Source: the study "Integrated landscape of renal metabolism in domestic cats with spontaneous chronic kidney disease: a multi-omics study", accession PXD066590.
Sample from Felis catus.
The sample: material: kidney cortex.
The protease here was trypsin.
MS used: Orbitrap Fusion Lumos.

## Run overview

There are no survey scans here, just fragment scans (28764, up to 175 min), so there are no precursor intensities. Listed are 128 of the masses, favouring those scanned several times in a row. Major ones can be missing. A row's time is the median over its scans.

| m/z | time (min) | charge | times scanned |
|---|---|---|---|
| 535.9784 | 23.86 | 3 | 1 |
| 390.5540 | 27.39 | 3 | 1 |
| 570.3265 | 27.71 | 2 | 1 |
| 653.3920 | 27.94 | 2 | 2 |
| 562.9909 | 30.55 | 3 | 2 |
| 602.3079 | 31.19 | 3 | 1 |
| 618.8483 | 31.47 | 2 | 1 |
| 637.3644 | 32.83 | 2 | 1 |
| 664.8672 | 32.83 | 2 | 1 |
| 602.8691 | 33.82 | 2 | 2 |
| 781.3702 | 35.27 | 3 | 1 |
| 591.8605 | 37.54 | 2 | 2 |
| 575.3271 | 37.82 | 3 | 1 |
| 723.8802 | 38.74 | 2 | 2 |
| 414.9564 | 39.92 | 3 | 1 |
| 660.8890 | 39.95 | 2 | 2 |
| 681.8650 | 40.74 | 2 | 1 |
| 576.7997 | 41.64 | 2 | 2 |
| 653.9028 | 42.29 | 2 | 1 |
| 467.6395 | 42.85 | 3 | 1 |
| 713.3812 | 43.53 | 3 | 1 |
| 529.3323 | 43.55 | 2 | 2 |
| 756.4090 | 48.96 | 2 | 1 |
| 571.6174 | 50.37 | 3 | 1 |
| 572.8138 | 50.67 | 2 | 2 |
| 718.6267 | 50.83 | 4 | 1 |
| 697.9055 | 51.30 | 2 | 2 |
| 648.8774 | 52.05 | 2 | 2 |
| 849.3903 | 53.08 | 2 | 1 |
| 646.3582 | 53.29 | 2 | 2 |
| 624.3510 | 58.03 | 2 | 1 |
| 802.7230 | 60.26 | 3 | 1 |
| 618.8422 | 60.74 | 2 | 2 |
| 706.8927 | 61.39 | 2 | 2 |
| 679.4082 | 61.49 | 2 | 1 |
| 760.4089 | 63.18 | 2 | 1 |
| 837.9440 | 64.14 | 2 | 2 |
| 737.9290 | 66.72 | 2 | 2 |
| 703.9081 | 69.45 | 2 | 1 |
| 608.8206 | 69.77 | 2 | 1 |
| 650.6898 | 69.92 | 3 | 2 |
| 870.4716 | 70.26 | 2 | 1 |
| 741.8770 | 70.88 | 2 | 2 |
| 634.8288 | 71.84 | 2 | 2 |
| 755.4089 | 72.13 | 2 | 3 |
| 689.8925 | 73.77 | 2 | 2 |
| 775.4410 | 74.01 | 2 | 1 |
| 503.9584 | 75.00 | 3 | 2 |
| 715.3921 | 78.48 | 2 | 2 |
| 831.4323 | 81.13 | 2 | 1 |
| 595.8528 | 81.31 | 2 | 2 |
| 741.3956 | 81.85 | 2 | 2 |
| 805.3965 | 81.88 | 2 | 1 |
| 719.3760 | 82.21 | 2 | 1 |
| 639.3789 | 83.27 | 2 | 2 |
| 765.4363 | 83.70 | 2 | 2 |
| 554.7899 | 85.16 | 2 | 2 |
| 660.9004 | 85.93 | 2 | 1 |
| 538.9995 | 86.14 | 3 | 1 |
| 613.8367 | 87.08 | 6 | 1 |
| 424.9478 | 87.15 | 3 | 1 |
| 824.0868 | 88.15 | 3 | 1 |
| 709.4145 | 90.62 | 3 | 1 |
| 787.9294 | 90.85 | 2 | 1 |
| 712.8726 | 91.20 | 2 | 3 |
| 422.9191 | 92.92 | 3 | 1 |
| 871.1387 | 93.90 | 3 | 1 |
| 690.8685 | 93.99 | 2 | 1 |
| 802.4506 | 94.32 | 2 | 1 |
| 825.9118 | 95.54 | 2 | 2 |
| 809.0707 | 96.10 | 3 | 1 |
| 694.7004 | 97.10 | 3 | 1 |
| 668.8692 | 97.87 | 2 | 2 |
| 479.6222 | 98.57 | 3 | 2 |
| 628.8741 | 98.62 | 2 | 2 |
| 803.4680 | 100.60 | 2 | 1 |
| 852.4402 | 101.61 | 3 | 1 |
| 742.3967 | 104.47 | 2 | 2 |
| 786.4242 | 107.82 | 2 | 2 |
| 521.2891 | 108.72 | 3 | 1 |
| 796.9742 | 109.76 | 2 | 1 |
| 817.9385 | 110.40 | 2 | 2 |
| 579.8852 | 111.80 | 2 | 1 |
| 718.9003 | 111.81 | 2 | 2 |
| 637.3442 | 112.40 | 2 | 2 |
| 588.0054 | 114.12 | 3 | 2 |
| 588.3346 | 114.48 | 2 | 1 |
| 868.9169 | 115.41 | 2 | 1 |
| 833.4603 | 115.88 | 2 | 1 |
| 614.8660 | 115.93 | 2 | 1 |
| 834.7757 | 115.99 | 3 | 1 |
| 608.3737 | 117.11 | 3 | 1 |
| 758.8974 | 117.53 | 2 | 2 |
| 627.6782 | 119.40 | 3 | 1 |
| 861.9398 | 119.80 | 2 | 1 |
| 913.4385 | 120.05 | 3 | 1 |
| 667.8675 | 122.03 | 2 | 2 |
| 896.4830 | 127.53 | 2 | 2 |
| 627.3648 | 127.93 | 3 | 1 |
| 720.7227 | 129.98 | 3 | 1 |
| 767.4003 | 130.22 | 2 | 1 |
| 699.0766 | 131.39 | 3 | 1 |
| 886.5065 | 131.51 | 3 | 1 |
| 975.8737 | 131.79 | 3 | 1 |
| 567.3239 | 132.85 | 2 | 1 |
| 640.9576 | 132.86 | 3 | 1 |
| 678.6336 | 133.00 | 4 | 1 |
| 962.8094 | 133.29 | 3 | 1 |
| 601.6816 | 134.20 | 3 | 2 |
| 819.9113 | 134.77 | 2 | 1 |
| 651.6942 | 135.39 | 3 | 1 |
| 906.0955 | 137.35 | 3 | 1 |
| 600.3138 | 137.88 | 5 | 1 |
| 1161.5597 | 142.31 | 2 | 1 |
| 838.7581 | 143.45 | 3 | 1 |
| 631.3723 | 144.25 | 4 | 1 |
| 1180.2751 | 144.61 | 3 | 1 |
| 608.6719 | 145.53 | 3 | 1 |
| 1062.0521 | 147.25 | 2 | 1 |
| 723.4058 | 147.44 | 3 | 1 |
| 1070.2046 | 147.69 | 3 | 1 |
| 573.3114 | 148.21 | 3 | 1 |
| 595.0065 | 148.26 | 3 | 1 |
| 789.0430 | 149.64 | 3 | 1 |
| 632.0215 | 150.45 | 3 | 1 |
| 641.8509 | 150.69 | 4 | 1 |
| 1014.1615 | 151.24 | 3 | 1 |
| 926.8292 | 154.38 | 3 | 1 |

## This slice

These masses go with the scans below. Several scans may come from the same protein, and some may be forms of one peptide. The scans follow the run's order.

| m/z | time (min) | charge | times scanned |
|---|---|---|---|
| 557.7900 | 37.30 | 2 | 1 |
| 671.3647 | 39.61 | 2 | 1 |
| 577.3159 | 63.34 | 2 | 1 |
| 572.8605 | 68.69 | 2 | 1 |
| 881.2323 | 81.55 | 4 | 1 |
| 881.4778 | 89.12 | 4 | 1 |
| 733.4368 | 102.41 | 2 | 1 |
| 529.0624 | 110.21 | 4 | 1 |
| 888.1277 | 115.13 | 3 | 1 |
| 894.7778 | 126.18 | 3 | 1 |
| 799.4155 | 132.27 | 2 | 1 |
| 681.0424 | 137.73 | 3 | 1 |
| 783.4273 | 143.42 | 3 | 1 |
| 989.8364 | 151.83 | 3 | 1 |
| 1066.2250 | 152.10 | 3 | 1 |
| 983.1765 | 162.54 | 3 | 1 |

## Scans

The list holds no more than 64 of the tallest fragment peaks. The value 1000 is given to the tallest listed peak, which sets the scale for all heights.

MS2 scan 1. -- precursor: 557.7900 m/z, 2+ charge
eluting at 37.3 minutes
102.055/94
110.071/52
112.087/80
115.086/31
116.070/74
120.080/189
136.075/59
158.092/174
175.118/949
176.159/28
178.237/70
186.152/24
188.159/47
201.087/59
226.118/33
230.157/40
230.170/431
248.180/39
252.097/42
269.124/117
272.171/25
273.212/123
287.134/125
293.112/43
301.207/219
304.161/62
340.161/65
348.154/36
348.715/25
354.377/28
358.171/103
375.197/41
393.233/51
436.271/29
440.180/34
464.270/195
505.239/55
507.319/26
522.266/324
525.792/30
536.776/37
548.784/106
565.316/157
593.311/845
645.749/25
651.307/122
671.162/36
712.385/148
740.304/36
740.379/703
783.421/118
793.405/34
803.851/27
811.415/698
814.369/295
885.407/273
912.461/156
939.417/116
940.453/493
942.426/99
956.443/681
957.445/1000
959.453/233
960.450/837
Peaks accounted for:
m/z 175.118: y1
m/z 304.161: y2
m/z 375.197: y3
m/z 522.266: y4
m/z 651.307: y5
m/z 814.369: y6
m/z 301.207: b1
m/z 464.270: b2
m/z 593.311: b3
m/z 740.379: b4
m/z 811.415: b5
m/z 940.453: b6
m/z 158.092: y1-NH3
m/z 287.134: y2-NH3
m/z 358.171: y3-NH3
m/z 505.239: y4-NH3
m/z 793.405: b5-H2O
m/z 273.212: a1
m/z 436.271: a2
m/z 565.316: a3
m/z 712.385: a4
m/z 783.421: a5
m/z 912.461: a6
m/z 548.784: precursor-H2O 2+
m/z 201.087: internal AE
m/z 293.112: internal YE
m/z 348.154: internal EFA
m/z 440.180: internal YEF
m/z 102.055: Imm-E
m/z 112.087: Imm-R-NH3
m/z 120.080: Imm-F
m/z 136.075: Imm-Y
m/z 230.170: cleaved tag
First choice: (tmt)-AYEFAER
Reliability: 0.99
Protein: Clathrin heavy chain (CLTC, A0ABI7Z5T9)

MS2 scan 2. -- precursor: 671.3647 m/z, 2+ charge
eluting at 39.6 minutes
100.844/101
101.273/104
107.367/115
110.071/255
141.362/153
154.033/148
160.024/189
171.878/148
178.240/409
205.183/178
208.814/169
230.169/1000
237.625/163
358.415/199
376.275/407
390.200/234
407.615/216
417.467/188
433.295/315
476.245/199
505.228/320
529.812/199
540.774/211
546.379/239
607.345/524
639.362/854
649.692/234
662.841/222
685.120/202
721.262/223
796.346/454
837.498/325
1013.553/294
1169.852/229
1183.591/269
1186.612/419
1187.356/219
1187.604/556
Peaks accounted for:
m/z 376.275: y1
m/z 433.295: y2
m/z 546.379: y3
m/z 837.498: y6
m/z 390.200: b1
m/z 505.228: b2
m/z 796.346: b5
m/z 662.841: precursor-NH3 2+
m/z 230.169: cleaved tag
First choice: (tmt)-C(cam)DAGYIGK(tmt)
Reliability: 0.99
Protein: Integrin beta (ITGB2, A0ABI7ZVN3)

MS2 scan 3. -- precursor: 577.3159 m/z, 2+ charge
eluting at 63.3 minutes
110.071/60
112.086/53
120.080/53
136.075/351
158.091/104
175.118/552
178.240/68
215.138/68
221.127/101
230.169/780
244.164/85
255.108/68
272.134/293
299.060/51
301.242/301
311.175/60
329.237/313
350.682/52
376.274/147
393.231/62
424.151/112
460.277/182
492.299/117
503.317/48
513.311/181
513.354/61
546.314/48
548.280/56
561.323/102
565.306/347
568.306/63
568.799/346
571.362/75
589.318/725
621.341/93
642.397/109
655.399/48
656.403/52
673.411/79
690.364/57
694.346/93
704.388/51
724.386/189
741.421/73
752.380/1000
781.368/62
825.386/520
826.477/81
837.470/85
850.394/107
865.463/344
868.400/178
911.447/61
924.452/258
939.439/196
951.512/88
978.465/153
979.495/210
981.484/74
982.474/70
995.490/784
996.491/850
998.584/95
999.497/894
Peaks accounted for:
m/z 175.118: y1
m/z 565.306: y4
m/z 694.346: y5
m/z 825.386: y6
m/z 329.237: b1
m/z 460.277: b2
m/z 589.318: b3
m/z 752.380: b4
m/z 865.463: b5
m/z 158.091: y1-NH3
m/z 272.134: y2-NH3
m/z 548.280: y4-NH3
m/z 301.242: a1
m/z 561.323: a3
m/z 724.386: a4
m/z 837.470: a5
m/z 568.306: precursor-H2O 2+
m/z 568.799: precursor-NH3 2+
m/z 424.151: internal MEY
m/z 112.086: Imm-R-NH3
m/z 136.075: Imm-Y
m/z 230.169: cleaved tag
First choice: (tmt)-VMEYINR
Reliability: 0.99
Protein: Clathrin heavy chain (CLTC, A0ABI7Z5T9)
Another precursor seems to contribute: (tmt)-VAIEPGALR (2+), giving y5 513.311, b3 513.354, b4 642.397, y8 826.477

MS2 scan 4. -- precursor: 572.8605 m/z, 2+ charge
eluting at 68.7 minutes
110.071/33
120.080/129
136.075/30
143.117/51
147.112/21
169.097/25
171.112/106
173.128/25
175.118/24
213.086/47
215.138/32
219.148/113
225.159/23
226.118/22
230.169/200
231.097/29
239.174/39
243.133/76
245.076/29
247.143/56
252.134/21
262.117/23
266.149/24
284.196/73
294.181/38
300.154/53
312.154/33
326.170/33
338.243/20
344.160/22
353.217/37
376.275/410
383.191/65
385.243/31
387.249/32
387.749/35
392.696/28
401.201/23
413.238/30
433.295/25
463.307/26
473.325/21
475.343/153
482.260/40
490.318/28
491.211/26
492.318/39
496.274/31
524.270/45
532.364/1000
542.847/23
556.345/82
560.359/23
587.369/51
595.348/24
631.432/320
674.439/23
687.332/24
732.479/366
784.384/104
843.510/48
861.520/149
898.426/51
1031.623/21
Peaks accounted for:
m/z 376.275: y1
m/z 475.343: y2
m/z 532.364: y3
m/z 631.432: y4
m/z 732.479: y5
m/z 861.520: y6
m/z 1031.623: y8
m/z 171.112: b2
m/z 284.196: b3
m/z 413.238: b4
m/z 843.510: y6-H2O
m/z 496.274: b5-H2O
m/z 595.348: b6-H2O
m/z 143.117: a2
m/z 385.243: a4
m/z 213.086: internal ET-H2O
m/z 215.138: internal LE-CO
m/z 231.097: internal ET
m/z 243.133: internal LE
m/z 300.154: internal GLE
m/z 401.201: internal GLET
m/z 230.169: cleaved tag
First choice: LGLETVGVK(tmt)
Reliability: 0.99
Protein: Thioredoxin reductase 1, cytoplasmic (TXNRD1, A0ABI7XWG7)

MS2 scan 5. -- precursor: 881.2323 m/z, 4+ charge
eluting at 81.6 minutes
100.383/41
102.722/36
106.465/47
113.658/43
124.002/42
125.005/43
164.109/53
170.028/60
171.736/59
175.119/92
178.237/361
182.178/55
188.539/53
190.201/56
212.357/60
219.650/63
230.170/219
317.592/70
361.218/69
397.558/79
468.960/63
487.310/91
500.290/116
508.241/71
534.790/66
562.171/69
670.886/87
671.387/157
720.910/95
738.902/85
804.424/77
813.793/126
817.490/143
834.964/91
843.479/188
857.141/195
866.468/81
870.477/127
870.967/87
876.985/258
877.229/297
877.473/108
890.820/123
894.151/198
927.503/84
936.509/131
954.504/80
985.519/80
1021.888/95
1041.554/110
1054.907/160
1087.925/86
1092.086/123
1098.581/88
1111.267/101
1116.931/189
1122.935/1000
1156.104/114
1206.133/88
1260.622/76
Peaks accounted for:
m/z 175.119: y1
m/z 361.218: y3
m/z 954.504: y8
m/z 720.910: y10 2+
m/z 834.964: y12 2+
m/z 1156.104: y18 2+
m/z 487.310: b3
m/z 843.479: b7
m/z 500.290: b8 2+
m/z 670.886: b11 2+
m/z 870.477: b15 2+
m/z 927.503: b16 2+
m/z 1041.554: b18 2+
m/z 813.793: b19 3+
m/z 936.509: y8-H2O
m/z 876.985: precursor-NH3 4+
m/z 230.170: cleaved tag
m/z 877.229: precursor-NH3 4+ 13C
m/z 877.473: precursor-NH3 4+ 13C2
First choice: (tmt)-SGLLAGDRLVEVNGENVEK(tmt)ETHQQVVSR
Reliability: 0.90
Protein: Na(+)/H(+) exchange regulatory cofactor NHE-RF (SLC9A3R1, A0ABI8AF27)

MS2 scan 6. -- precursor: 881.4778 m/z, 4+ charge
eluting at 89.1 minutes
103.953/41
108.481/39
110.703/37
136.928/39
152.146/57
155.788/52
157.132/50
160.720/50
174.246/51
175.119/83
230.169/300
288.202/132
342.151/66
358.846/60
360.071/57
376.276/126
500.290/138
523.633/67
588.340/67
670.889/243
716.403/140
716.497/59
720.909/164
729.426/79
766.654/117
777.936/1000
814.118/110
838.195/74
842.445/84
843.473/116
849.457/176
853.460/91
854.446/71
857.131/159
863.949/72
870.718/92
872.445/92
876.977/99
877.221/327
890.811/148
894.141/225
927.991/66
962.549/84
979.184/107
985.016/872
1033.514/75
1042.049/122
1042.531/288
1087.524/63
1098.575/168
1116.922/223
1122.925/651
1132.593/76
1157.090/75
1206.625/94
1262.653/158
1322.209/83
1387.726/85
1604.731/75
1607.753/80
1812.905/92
Relative to scan 5, the neutral mass is about 0.98 Da heavier. Shared peaks include scan 5's b7, b8 2+, b11 2+, y1 and y10 2+. Moved by the same mass, divided by the ion's charge: scan 5's b16 2+ to 927.991, b18 2+ to 1042.049, b19 3+ to 814.118.
Peaks accounted for:
m/z 175.119: y1
m/z 588.340: y5
m/z 716.403: y6
m/z 853.460: y7
m/z 720.909: y10 2+
m/z 985.016: y15 2+
m/z 1042.531: y16 2+
m/z 1262.653: y20 2+
m/z 894.141: y21 3+
m/z 843.473: b7
m/z 500.290: b8 2+
m/z 670.889: b11 2+
m/z 777.936: b13 2+
m/z 927.991: b16 2+
m/z 1042.049: b18 2+
m/z 814.118: b19 3+
m/z 857.131: b20 3+
m/z 890.811: b21 3+
m/z 979.184: b23 3+
m/z 1116.922: b27 3+
m/z 876.977: precursor-H2O 4+
m/z 877.221: precursor-NH3 4+
m/z 230.169: cleaved tag
First choice: (tmt)-SGLLAGDRLVEVN(deam)GENVEK(tmt)ETHQQVVSR
Reliability: 0.90
Protein: Na(+)/H(+) exchange regulatory cofactor NHE-RF (SLC9A3R1, A0ABI8AF27)

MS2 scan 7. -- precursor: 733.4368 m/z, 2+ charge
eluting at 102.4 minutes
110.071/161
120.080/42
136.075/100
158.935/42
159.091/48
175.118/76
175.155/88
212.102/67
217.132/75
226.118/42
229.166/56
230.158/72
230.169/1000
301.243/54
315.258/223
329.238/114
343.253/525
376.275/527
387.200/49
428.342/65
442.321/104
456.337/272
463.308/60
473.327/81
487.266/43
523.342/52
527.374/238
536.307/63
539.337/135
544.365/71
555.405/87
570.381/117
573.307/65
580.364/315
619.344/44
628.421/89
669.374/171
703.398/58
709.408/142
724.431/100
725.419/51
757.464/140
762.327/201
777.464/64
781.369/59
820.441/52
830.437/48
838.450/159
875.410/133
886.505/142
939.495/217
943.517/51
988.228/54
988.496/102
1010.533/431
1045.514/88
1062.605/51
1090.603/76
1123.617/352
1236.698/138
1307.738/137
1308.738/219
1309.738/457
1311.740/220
Peaks accounted for:
m/z 376.275: y1
m/z 523.342: y2
m/z 580.364: y3
m/z 709.408: y4
m/z 838.450: y5
m/z 939.495: y6
m/z 1010.533: y7
m/z 1123.617: y8
m/z 343.253: b1
m/z 456.337: b2
m/z 527.374: b3
m/z 628.421: b4
m/z 757.464: b5
m/z 886.505: b6
m/z 1090.603: b8
m/z 820.441: y5-H2O
m/z 315.258: a1
m/z 428.342: a2
m/z 1062.605: a8
m/z 724.431: precursor-H2O 2+
m/z 120.080: Imm-F
m/z 230.169: cleaved tag
First choice: (tmt)-LIATEEGFK(tmt)
Reliability: 0.99
Protein: Galectin (A0ABI8AAP9)

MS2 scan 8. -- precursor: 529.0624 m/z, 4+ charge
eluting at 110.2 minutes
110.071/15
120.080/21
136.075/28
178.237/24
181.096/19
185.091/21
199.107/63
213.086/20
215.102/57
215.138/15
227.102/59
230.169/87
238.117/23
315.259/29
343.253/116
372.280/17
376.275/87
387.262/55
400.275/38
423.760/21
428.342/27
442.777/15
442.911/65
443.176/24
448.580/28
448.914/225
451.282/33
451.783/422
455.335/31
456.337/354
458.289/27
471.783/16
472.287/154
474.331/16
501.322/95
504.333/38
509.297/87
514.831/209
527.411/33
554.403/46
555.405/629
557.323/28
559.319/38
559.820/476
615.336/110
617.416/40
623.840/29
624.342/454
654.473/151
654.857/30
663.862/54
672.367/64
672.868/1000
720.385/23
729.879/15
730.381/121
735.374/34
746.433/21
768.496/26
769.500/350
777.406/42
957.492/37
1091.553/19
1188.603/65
Peaks accounted for:
m/z 376.275: y1
m/z 504.333: y2
m/z 617.416: y3
m/z 387.262: y4 2+
m/z 451.783: y5 2+
m/z 509.297: y6 2+
m/z 559.820: y7 2+
m/z 624.342: y8 2+
m/z 672.868: y9 2+
m/z 448.914: y9 3+
m/z 730.381: y10 2+
m/z 343.253: b1
m/z 456.337: b2
m/z 555.405: b3
m/z 654.473: b4
m/z 769.500: b5
m/z 442.777: y5-H2O 2+
m/z 615.336: y8-H2O 2+
m/z 663.862: y9-H2O 2+
m/z 315.259: a1
m/z 428.342: a2
m/z 527.411: a3
m/z 185.091: internal DP-CO
m/z 199.107: internal PE-CO
m/z 213.086: internal DP
m/z 215.102: internal VD
m/z 227.102: internal PE
m/z 443.176: internal DPET
m/z 230.169: cleaved tag
First choice: (tmt)-LLVVDPETDERLQK(tmt)
Reliability: 0.99
Protein: Na(+)/H(+) exchange regulatory cofactor NHE-RF (SLC9A3R1, A0ABI8AF27)

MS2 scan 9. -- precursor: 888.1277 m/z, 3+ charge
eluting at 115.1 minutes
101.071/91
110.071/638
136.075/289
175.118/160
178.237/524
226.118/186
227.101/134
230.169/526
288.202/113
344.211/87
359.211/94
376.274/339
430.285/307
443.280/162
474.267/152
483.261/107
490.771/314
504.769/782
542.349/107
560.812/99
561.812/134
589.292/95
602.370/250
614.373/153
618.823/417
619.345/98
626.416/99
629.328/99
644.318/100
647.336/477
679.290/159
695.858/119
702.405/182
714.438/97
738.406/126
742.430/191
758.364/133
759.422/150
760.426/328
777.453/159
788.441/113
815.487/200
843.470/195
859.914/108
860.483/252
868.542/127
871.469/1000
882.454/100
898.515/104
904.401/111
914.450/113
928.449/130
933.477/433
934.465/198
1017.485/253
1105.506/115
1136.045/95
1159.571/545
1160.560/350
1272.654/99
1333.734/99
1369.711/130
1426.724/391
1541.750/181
Peaks accounted for:
m/z 175.118: y1
m/z 288.202: y2
m/z 474.267: y4
m/z 933.477: y8
m/z 1159.571: y10
m/z 1272.654: y11
m/z 1369.711: y12
m/z 1426.724: y13
m/z 1541.750: y14
m/z 430.285: b2
m/z 614.373: b4
m/z 742.430: b5
m/z 871.469: b6
m/z 504.769: b7 2+
m/z 618.823: b9 2+
m/z 647.336: b10 2+
m/z 695.858: b11 2+
m/z 843.470: a6
m/z 882.454: precursor-NH3 3+
m/z 227.101: internal PE
m/z 101.071: Imm-Q
m/z 110.071: Imm-H
m/z 230.169: cleaved tag
First choice: (tmt)-VTPSQEHLN(deam)GPLPEPFTNGEIR
Reliability: 0.99
Protein: Na(+)/H(+) exchange regulatory cofactor NHE-RF (SLC9A3R1, A0ABI8AF27)

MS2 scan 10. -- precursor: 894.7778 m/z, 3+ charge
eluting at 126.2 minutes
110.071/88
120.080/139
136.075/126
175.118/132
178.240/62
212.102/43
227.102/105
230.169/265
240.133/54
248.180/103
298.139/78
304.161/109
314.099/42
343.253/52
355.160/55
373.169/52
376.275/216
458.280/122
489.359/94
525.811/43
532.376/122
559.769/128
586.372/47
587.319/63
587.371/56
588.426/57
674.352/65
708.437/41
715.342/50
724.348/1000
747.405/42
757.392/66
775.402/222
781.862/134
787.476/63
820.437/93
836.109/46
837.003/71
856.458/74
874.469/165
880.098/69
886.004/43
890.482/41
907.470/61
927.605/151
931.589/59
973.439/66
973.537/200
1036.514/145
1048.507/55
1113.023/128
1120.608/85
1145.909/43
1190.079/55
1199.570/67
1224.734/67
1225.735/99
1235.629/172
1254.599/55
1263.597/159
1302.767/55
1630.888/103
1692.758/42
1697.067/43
Peaks accounted for:
m/z 175.118: y1
m/z 304.161: y2
m/z 559.769: y9 2+
m/z 724.348: y12 2+
m/z 781.862: y13 2+
m/z 1048.507: y18 2+
m/z 1113.023: y19 2+
m/z 343.253: b1
m/z 458.280: b2
m/z 587.319: b3
m/z 674.352: b4
m/z 775.402: b5
m/z 874.469: b6
m/z 973.537: b7
m/z 1120.608: b8
m/z 1235.629: b9
m/z 1190.079: b19 2+
m/z 1254.599: b20 2+
m/z 973.439: y8-NH3
m/z 715.342: y12-H2O 2+
m/z 1692.758: y14-NH3
m/z 757.392: b5-H2O
m/z 856.458: b6-H2O
m/z 747.405: a5
m/z 120.080: Imm-F
m/z 230.169: cleaved tag
First choice: (tmt)-LDESTVVFN(deam)SLEQGTWGREER
Reliability: 0.99
Protein: Galectin (A0ABI8AAP9)

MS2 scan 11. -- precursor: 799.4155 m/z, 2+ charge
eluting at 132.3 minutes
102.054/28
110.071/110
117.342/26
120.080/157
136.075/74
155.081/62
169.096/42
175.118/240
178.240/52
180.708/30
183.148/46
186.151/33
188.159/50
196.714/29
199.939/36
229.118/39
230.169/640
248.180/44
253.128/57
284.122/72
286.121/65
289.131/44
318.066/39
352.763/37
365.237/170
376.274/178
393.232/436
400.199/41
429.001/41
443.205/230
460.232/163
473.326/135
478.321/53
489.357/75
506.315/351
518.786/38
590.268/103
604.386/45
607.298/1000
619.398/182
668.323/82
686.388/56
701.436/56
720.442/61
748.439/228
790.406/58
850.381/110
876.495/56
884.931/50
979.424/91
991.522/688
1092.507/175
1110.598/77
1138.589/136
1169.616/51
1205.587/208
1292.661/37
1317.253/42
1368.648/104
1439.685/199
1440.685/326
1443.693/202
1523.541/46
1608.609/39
Peaks accounted for:
m/z 175.118: y1
m/z 460.232: y4
m/z 607.298: y5
m/z 850.381: y7
m/z 979.424: y8
m/z 1092.507: y9
m/z 1205.587: y10
m/z 393.232: b1
m/z 506.315: b2
m/z 619.398: b3
m/z 748.439: b4
m/z 876.495: b5
m/z 991.522: b6
m/z 1138.589: b7
m/z 1292.661: b9
m/z 289.131: y2-NH3
m/z 443.205: y4-NH3
m/z 590.268: y5-NH3
m/z 365.237: a1
m/z 478.321: a2
m/z 720.442: a4
m/z 1110.598: a7
m/z 790.406: precursor-H2O 2+
m/z 155.081: internal PG
m/z 286.121: internal PGM
m/z 102.054: Imm-E
m/z 120.080: Imm-F
m/z 136.075: Imm-Y
m/z 230.169: cleaved tag
First choice: (tmt)-YLLEQDFPGMR
Reliability: 0.99
Protein: EH domain containing 3 (EHD3, A0ABI7WSP7)

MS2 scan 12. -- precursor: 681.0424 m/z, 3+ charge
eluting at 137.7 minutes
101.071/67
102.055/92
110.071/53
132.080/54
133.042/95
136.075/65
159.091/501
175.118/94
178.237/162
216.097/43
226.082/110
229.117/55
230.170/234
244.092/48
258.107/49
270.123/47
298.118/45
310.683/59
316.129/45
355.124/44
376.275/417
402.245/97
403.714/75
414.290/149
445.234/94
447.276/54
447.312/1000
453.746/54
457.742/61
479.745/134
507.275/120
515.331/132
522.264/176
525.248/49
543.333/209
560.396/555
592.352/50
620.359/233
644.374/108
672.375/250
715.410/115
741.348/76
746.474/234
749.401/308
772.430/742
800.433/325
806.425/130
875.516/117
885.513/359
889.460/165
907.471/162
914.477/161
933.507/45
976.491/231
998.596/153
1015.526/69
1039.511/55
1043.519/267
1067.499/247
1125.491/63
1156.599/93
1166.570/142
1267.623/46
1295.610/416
Peaks accounted for:
m/z 175.118: y1
m/z 402.245: y4
m/z 515.331: y5
m/z 644.374: y6
m/z 715.410: y7
m/z 772.430: y8
m/z 885.513: y9
m/z 998.596: y10
m/z 414.290: b2
m/z 543.333: b3
m/z 672.375: b4
m/z 800.433: b5
m/z 914.477: b6
m/z 1043.519: b7
m/z 1156.599: b8
m/z 1015.526: a7
m/z 258.107: internal GAE
m/z 101.071: Imm-Q
m/z 102.055: Imm-E
m/z 230.170: cleaved tag
First choice: (tmt)-ALEEQNELLGAELGGLR
Reliability: 0.99
Protein: IF rod domain-containing protein (NES, A0ABI7WPZ5)

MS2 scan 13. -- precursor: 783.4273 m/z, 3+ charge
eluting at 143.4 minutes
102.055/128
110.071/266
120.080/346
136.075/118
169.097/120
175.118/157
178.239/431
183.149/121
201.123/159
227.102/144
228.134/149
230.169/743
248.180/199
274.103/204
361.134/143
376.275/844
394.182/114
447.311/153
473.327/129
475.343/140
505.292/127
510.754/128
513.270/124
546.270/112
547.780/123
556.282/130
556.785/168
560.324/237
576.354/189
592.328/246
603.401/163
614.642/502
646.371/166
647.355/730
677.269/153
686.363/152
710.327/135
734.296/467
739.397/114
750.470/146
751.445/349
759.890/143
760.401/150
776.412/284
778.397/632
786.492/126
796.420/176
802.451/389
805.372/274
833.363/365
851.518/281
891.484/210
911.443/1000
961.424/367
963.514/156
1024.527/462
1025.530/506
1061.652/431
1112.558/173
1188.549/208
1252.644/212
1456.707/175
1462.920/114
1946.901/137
Peaks accounted for:
m/z 376.275: y1
m/z 475.343: y2
m/z 603.401: y3
m/z 750.470: y4
m/z 851.518: y5
m/z 1061.652: y7
m/z 677.269: b4
m/z 734.296: b5
m/z 833.363: b6
m/z 961.424: b7
m/z 1188.549: b9
m/z 805.372: a6
m/z 120.080: Imm-F
m/z 230.169: cleaved tag
First choice: (tmt)-GDC(cam)DGVQINVPITFQVK(tmt)
Reliability: 0.99
Protein: Integrin beta (ITGB2, A0ABI7ZVN3)

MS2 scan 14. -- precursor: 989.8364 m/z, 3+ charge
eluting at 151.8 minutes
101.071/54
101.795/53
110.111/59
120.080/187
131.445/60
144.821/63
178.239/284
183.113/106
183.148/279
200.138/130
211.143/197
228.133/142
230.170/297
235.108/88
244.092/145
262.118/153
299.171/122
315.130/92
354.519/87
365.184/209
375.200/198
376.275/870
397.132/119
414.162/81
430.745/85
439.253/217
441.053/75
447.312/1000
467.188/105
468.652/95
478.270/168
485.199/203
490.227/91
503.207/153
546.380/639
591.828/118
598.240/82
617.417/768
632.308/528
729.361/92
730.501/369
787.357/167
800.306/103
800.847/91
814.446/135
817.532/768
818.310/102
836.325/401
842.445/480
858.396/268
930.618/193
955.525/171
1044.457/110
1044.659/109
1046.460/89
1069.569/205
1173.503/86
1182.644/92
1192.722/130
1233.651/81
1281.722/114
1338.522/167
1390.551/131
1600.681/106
Peaks accounted for:
m/z 376.275: y1
m/z 447.312: y2
m/z 546.380: y3
m/z 617.417: y4
m/z 730.501: y5
m/z 817.532: y6
m/z 930.618: y7
m/z 1044.659: y8
m/z 244.092: b2
m/z 503.207: b5
m/z 1338.522: b14
m/z 414.162: b4-H2O
m/z 485.199: b5-H2O
m/z 101.071: a1
m/z 183.148: internal PI-CO
m/z 200.138: internal NI-CO
m/z 211.143: internal PI
m/z 228.133: internal NI
m/z 262.118: internal FN
m/z 375.200: internal FNI
m/z 439.253: internal DPIL
m/z 490.227: internal LDFN
m/z 120.080: Imm-F
m/z 230.170: cleaved tag
First choice: QDSTAPSSTSSSSDPILDFNISLAVAK(tmt)
Reliability: 0.90
Protein: Na(+)/H(+) exchange regulatory cofactor NHE-RF (SLC9A3R1, A0ABI8AF27)

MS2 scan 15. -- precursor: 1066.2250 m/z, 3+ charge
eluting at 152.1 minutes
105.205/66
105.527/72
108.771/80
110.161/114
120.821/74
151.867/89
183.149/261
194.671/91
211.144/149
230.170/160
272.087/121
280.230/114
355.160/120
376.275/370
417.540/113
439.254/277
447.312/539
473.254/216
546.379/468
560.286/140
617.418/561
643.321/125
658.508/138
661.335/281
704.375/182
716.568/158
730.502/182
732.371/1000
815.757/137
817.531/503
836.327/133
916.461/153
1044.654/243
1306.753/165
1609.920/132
Relative to scan 14, the neutral mass is about 229.17 Da heavier. Shared peaks include that scan's y1, y2, y3, y4, y5, y6 and y8. Shifted by that mass: scan 14's b2 to 473.254, b5 to 732.371.
Peaks accounted for:
m/z 376.275: y1
m/z 447.312: y2
m/z 546.379: y3
m/z 617.418: y4
m/z 730.502: y5
m/z 817.531: y6
m/z 1044.654: y8
m/z 1306.753: y10
m/z 473.254: b2
m/z 560.286: b3
m/z 661.335: b4
m/z 732.371: b5
m/z 916.461: b7
m/z 643.321: b4-H2O
m/z 704.375: a5
m/z 183.149: internal PI-CO
m/z 211.144: internal PI
m/z 439.254: internal DPIL
m/z 230.170: cleaved tag
First choice: (tmt)-QDSTAPSSTSSSSDPILDFNISLAVAK(tmt)
Reliability: 0.99
Protein: Na(+)/H(+) exchange regulatory cofactor NHE-RF (SLC9A3R1, A0ABI8AF27)

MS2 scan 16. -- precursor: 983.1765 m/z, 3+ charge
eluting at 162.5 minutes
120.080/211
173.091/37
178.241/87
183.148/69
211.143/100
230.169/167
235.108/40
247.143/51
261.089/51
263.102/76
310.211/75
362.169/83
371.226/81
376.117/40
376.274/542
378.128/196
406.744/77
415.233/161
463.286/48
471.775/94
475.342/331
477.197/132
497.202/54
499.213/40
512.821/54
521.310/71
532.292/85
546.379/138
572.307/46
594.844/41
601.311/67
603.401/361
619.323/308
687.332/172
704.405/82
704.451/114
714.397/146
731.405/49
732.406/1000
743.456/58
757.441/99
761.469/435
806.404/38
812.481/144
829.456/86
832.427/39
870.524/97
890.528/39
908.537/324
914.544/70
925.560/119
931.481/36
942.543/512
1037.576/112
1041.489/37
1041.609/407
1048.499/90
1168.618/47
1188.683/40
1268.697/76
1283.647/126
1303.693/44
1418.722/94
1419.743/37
Peaks accounted for:
m/z 376.274: y1
m/z 475.342: y2
m/z 546.379: y3
m/z 603.401: y4
m/z 704.451: y5
m/z 761.469: y6
m/z 908.537: y7
m/z 1037.576: y8
m/z 1168.618: y9
m/z 1283.647: y10
m/z 532.292: b3
m/z 619.323: b4
m/z 732.406: b5
m/z 829.456: b6
m/z 942.543: b7
m/z 1041.609: b8
m/z 1188.683: b9
m/z 1303.693: b10
m/z 1418.722: b11
m/z 743.456: y6-H2O
m/z 890.528: y7-H2O
m/z 601.311: b4-H2O
m/z 714.397: b5-H2O
m/z 914.544: a7
m/z 183.148: internal LP-CO
m/z 211.143: internal LP
m/z 235.108: internal FD-CO
m/z 247.143: internal VF
m/z 261.089: internal ME
m/z 263.102: internal FD
m/z 310.211: internal PIV
m/z 362.169: internal VFD
m/z 376.117: internal DME
m/z 378.128: internal FDD
m/z 477.197: internal VFDD
m/z 572.307: internal PIVFD
m/z 687.332: internal PIVFDD
m/z 120.080: Imm-F
m/z 230.169: cleaved tag
First choice: (tmt)-SSQSLPIVFDDFVDMEFGTGAVK(tmt)
Reliability: 0.99
Protein: Valine--tRNA ligase (VARS1, A0ABI7Y7N7)

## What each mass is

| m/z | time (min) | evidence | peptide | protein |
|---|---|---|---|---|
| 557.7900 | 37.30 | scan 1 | (tmt)-AYEFAER | CLTC |
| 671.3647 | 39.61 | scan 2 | (tmt)-C(cam)DAGYIGK(tmt) | ITGB2 |
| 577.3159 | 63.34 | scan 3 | (tmt)-VMEYINR | CLTC |
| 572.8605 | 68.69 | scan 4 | LGLETVGVK(tmt) | TXNRD1 |
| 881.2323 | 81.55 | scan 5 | (tmt)-SGLLAGDRLVEVNGENVEK(tmt)ETHQQVVSR | SLC9A3R1 |
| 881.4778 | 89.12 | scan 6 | (tmt)-SGLLAGDRLVEVN(deam)GENVEK(tmt)ETHQQVVSR | SLC9A3R1 |
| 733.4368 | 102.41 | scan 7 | (tmt)-LIATEEGFK(tmt) | Galectin (A0ABI8AAP9) |
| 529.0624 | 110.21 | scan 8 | (tmt)-LLVVDPETDERLQK(tmt) | SLC9A3R1 |
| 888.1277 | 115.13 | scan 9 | (tmt)-VTPSQEHLN(deam)GPLPEPFTNGEIR | SLC9A3R1 |
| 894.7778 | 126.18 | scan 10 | (tmt)-LDESTVVFN(deam)SLEQGTWGREER | Galectin (A0ABI8AAP9) |
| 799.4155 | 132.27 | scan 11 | (tmt)-YLLEQDFPGMR | EHD3 |
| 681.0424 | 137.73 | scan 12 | (tmt)-ALEEQNELLGAELGGLR | NES |
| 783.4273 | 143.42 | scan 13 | (tmt)-GDC(cam)DGVQINVPITFQVK(tmt) | ITGB2 |
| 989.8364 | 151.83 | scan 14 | QDSTAPSSTSSSSDPILDFNISLAVAK(tmt) | SLC9A3R1 |
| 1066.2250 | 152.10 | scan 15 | (tmt)-QDSTAPSSTSSSSDPILDFNISLAVAK(tmt) | SLC9A3R1 |
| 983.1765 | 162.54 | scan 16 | (tmt)-SSQSLPIVFDDFVDMEFGTGAVK(tmt) | VARS1 |

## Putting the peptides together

- Scans 1 and 3: 2 peptides of Clathrin heavy chain (CLTC, A0ABI7Z5T9). These scans cover residues 1040-1046 and 1095-1101 of its 1682 residues.
- Scans 2 and 13: 2 peptides of Integrin beta (ITGB2, A0ABI7ZVN3). These scans cover residues 415-431 and 489-496 of its 787 residues.
- Scans 5, 6, 8, 9, 14 and 15: 4 peptides of Na(+)/H(+) exchange regulatory cofactor NHE-RF (SLC9A3R1, A0ABI8AF27). These scans cover residues 51-78, 88-101, 251-272 and 313-339 of its 366 residues.
- Scans 7 and 10: 2 peptides of Galectin (A0ABI8AAP9). These scans cover residues 58-78 and 94-102 of its 166 residues.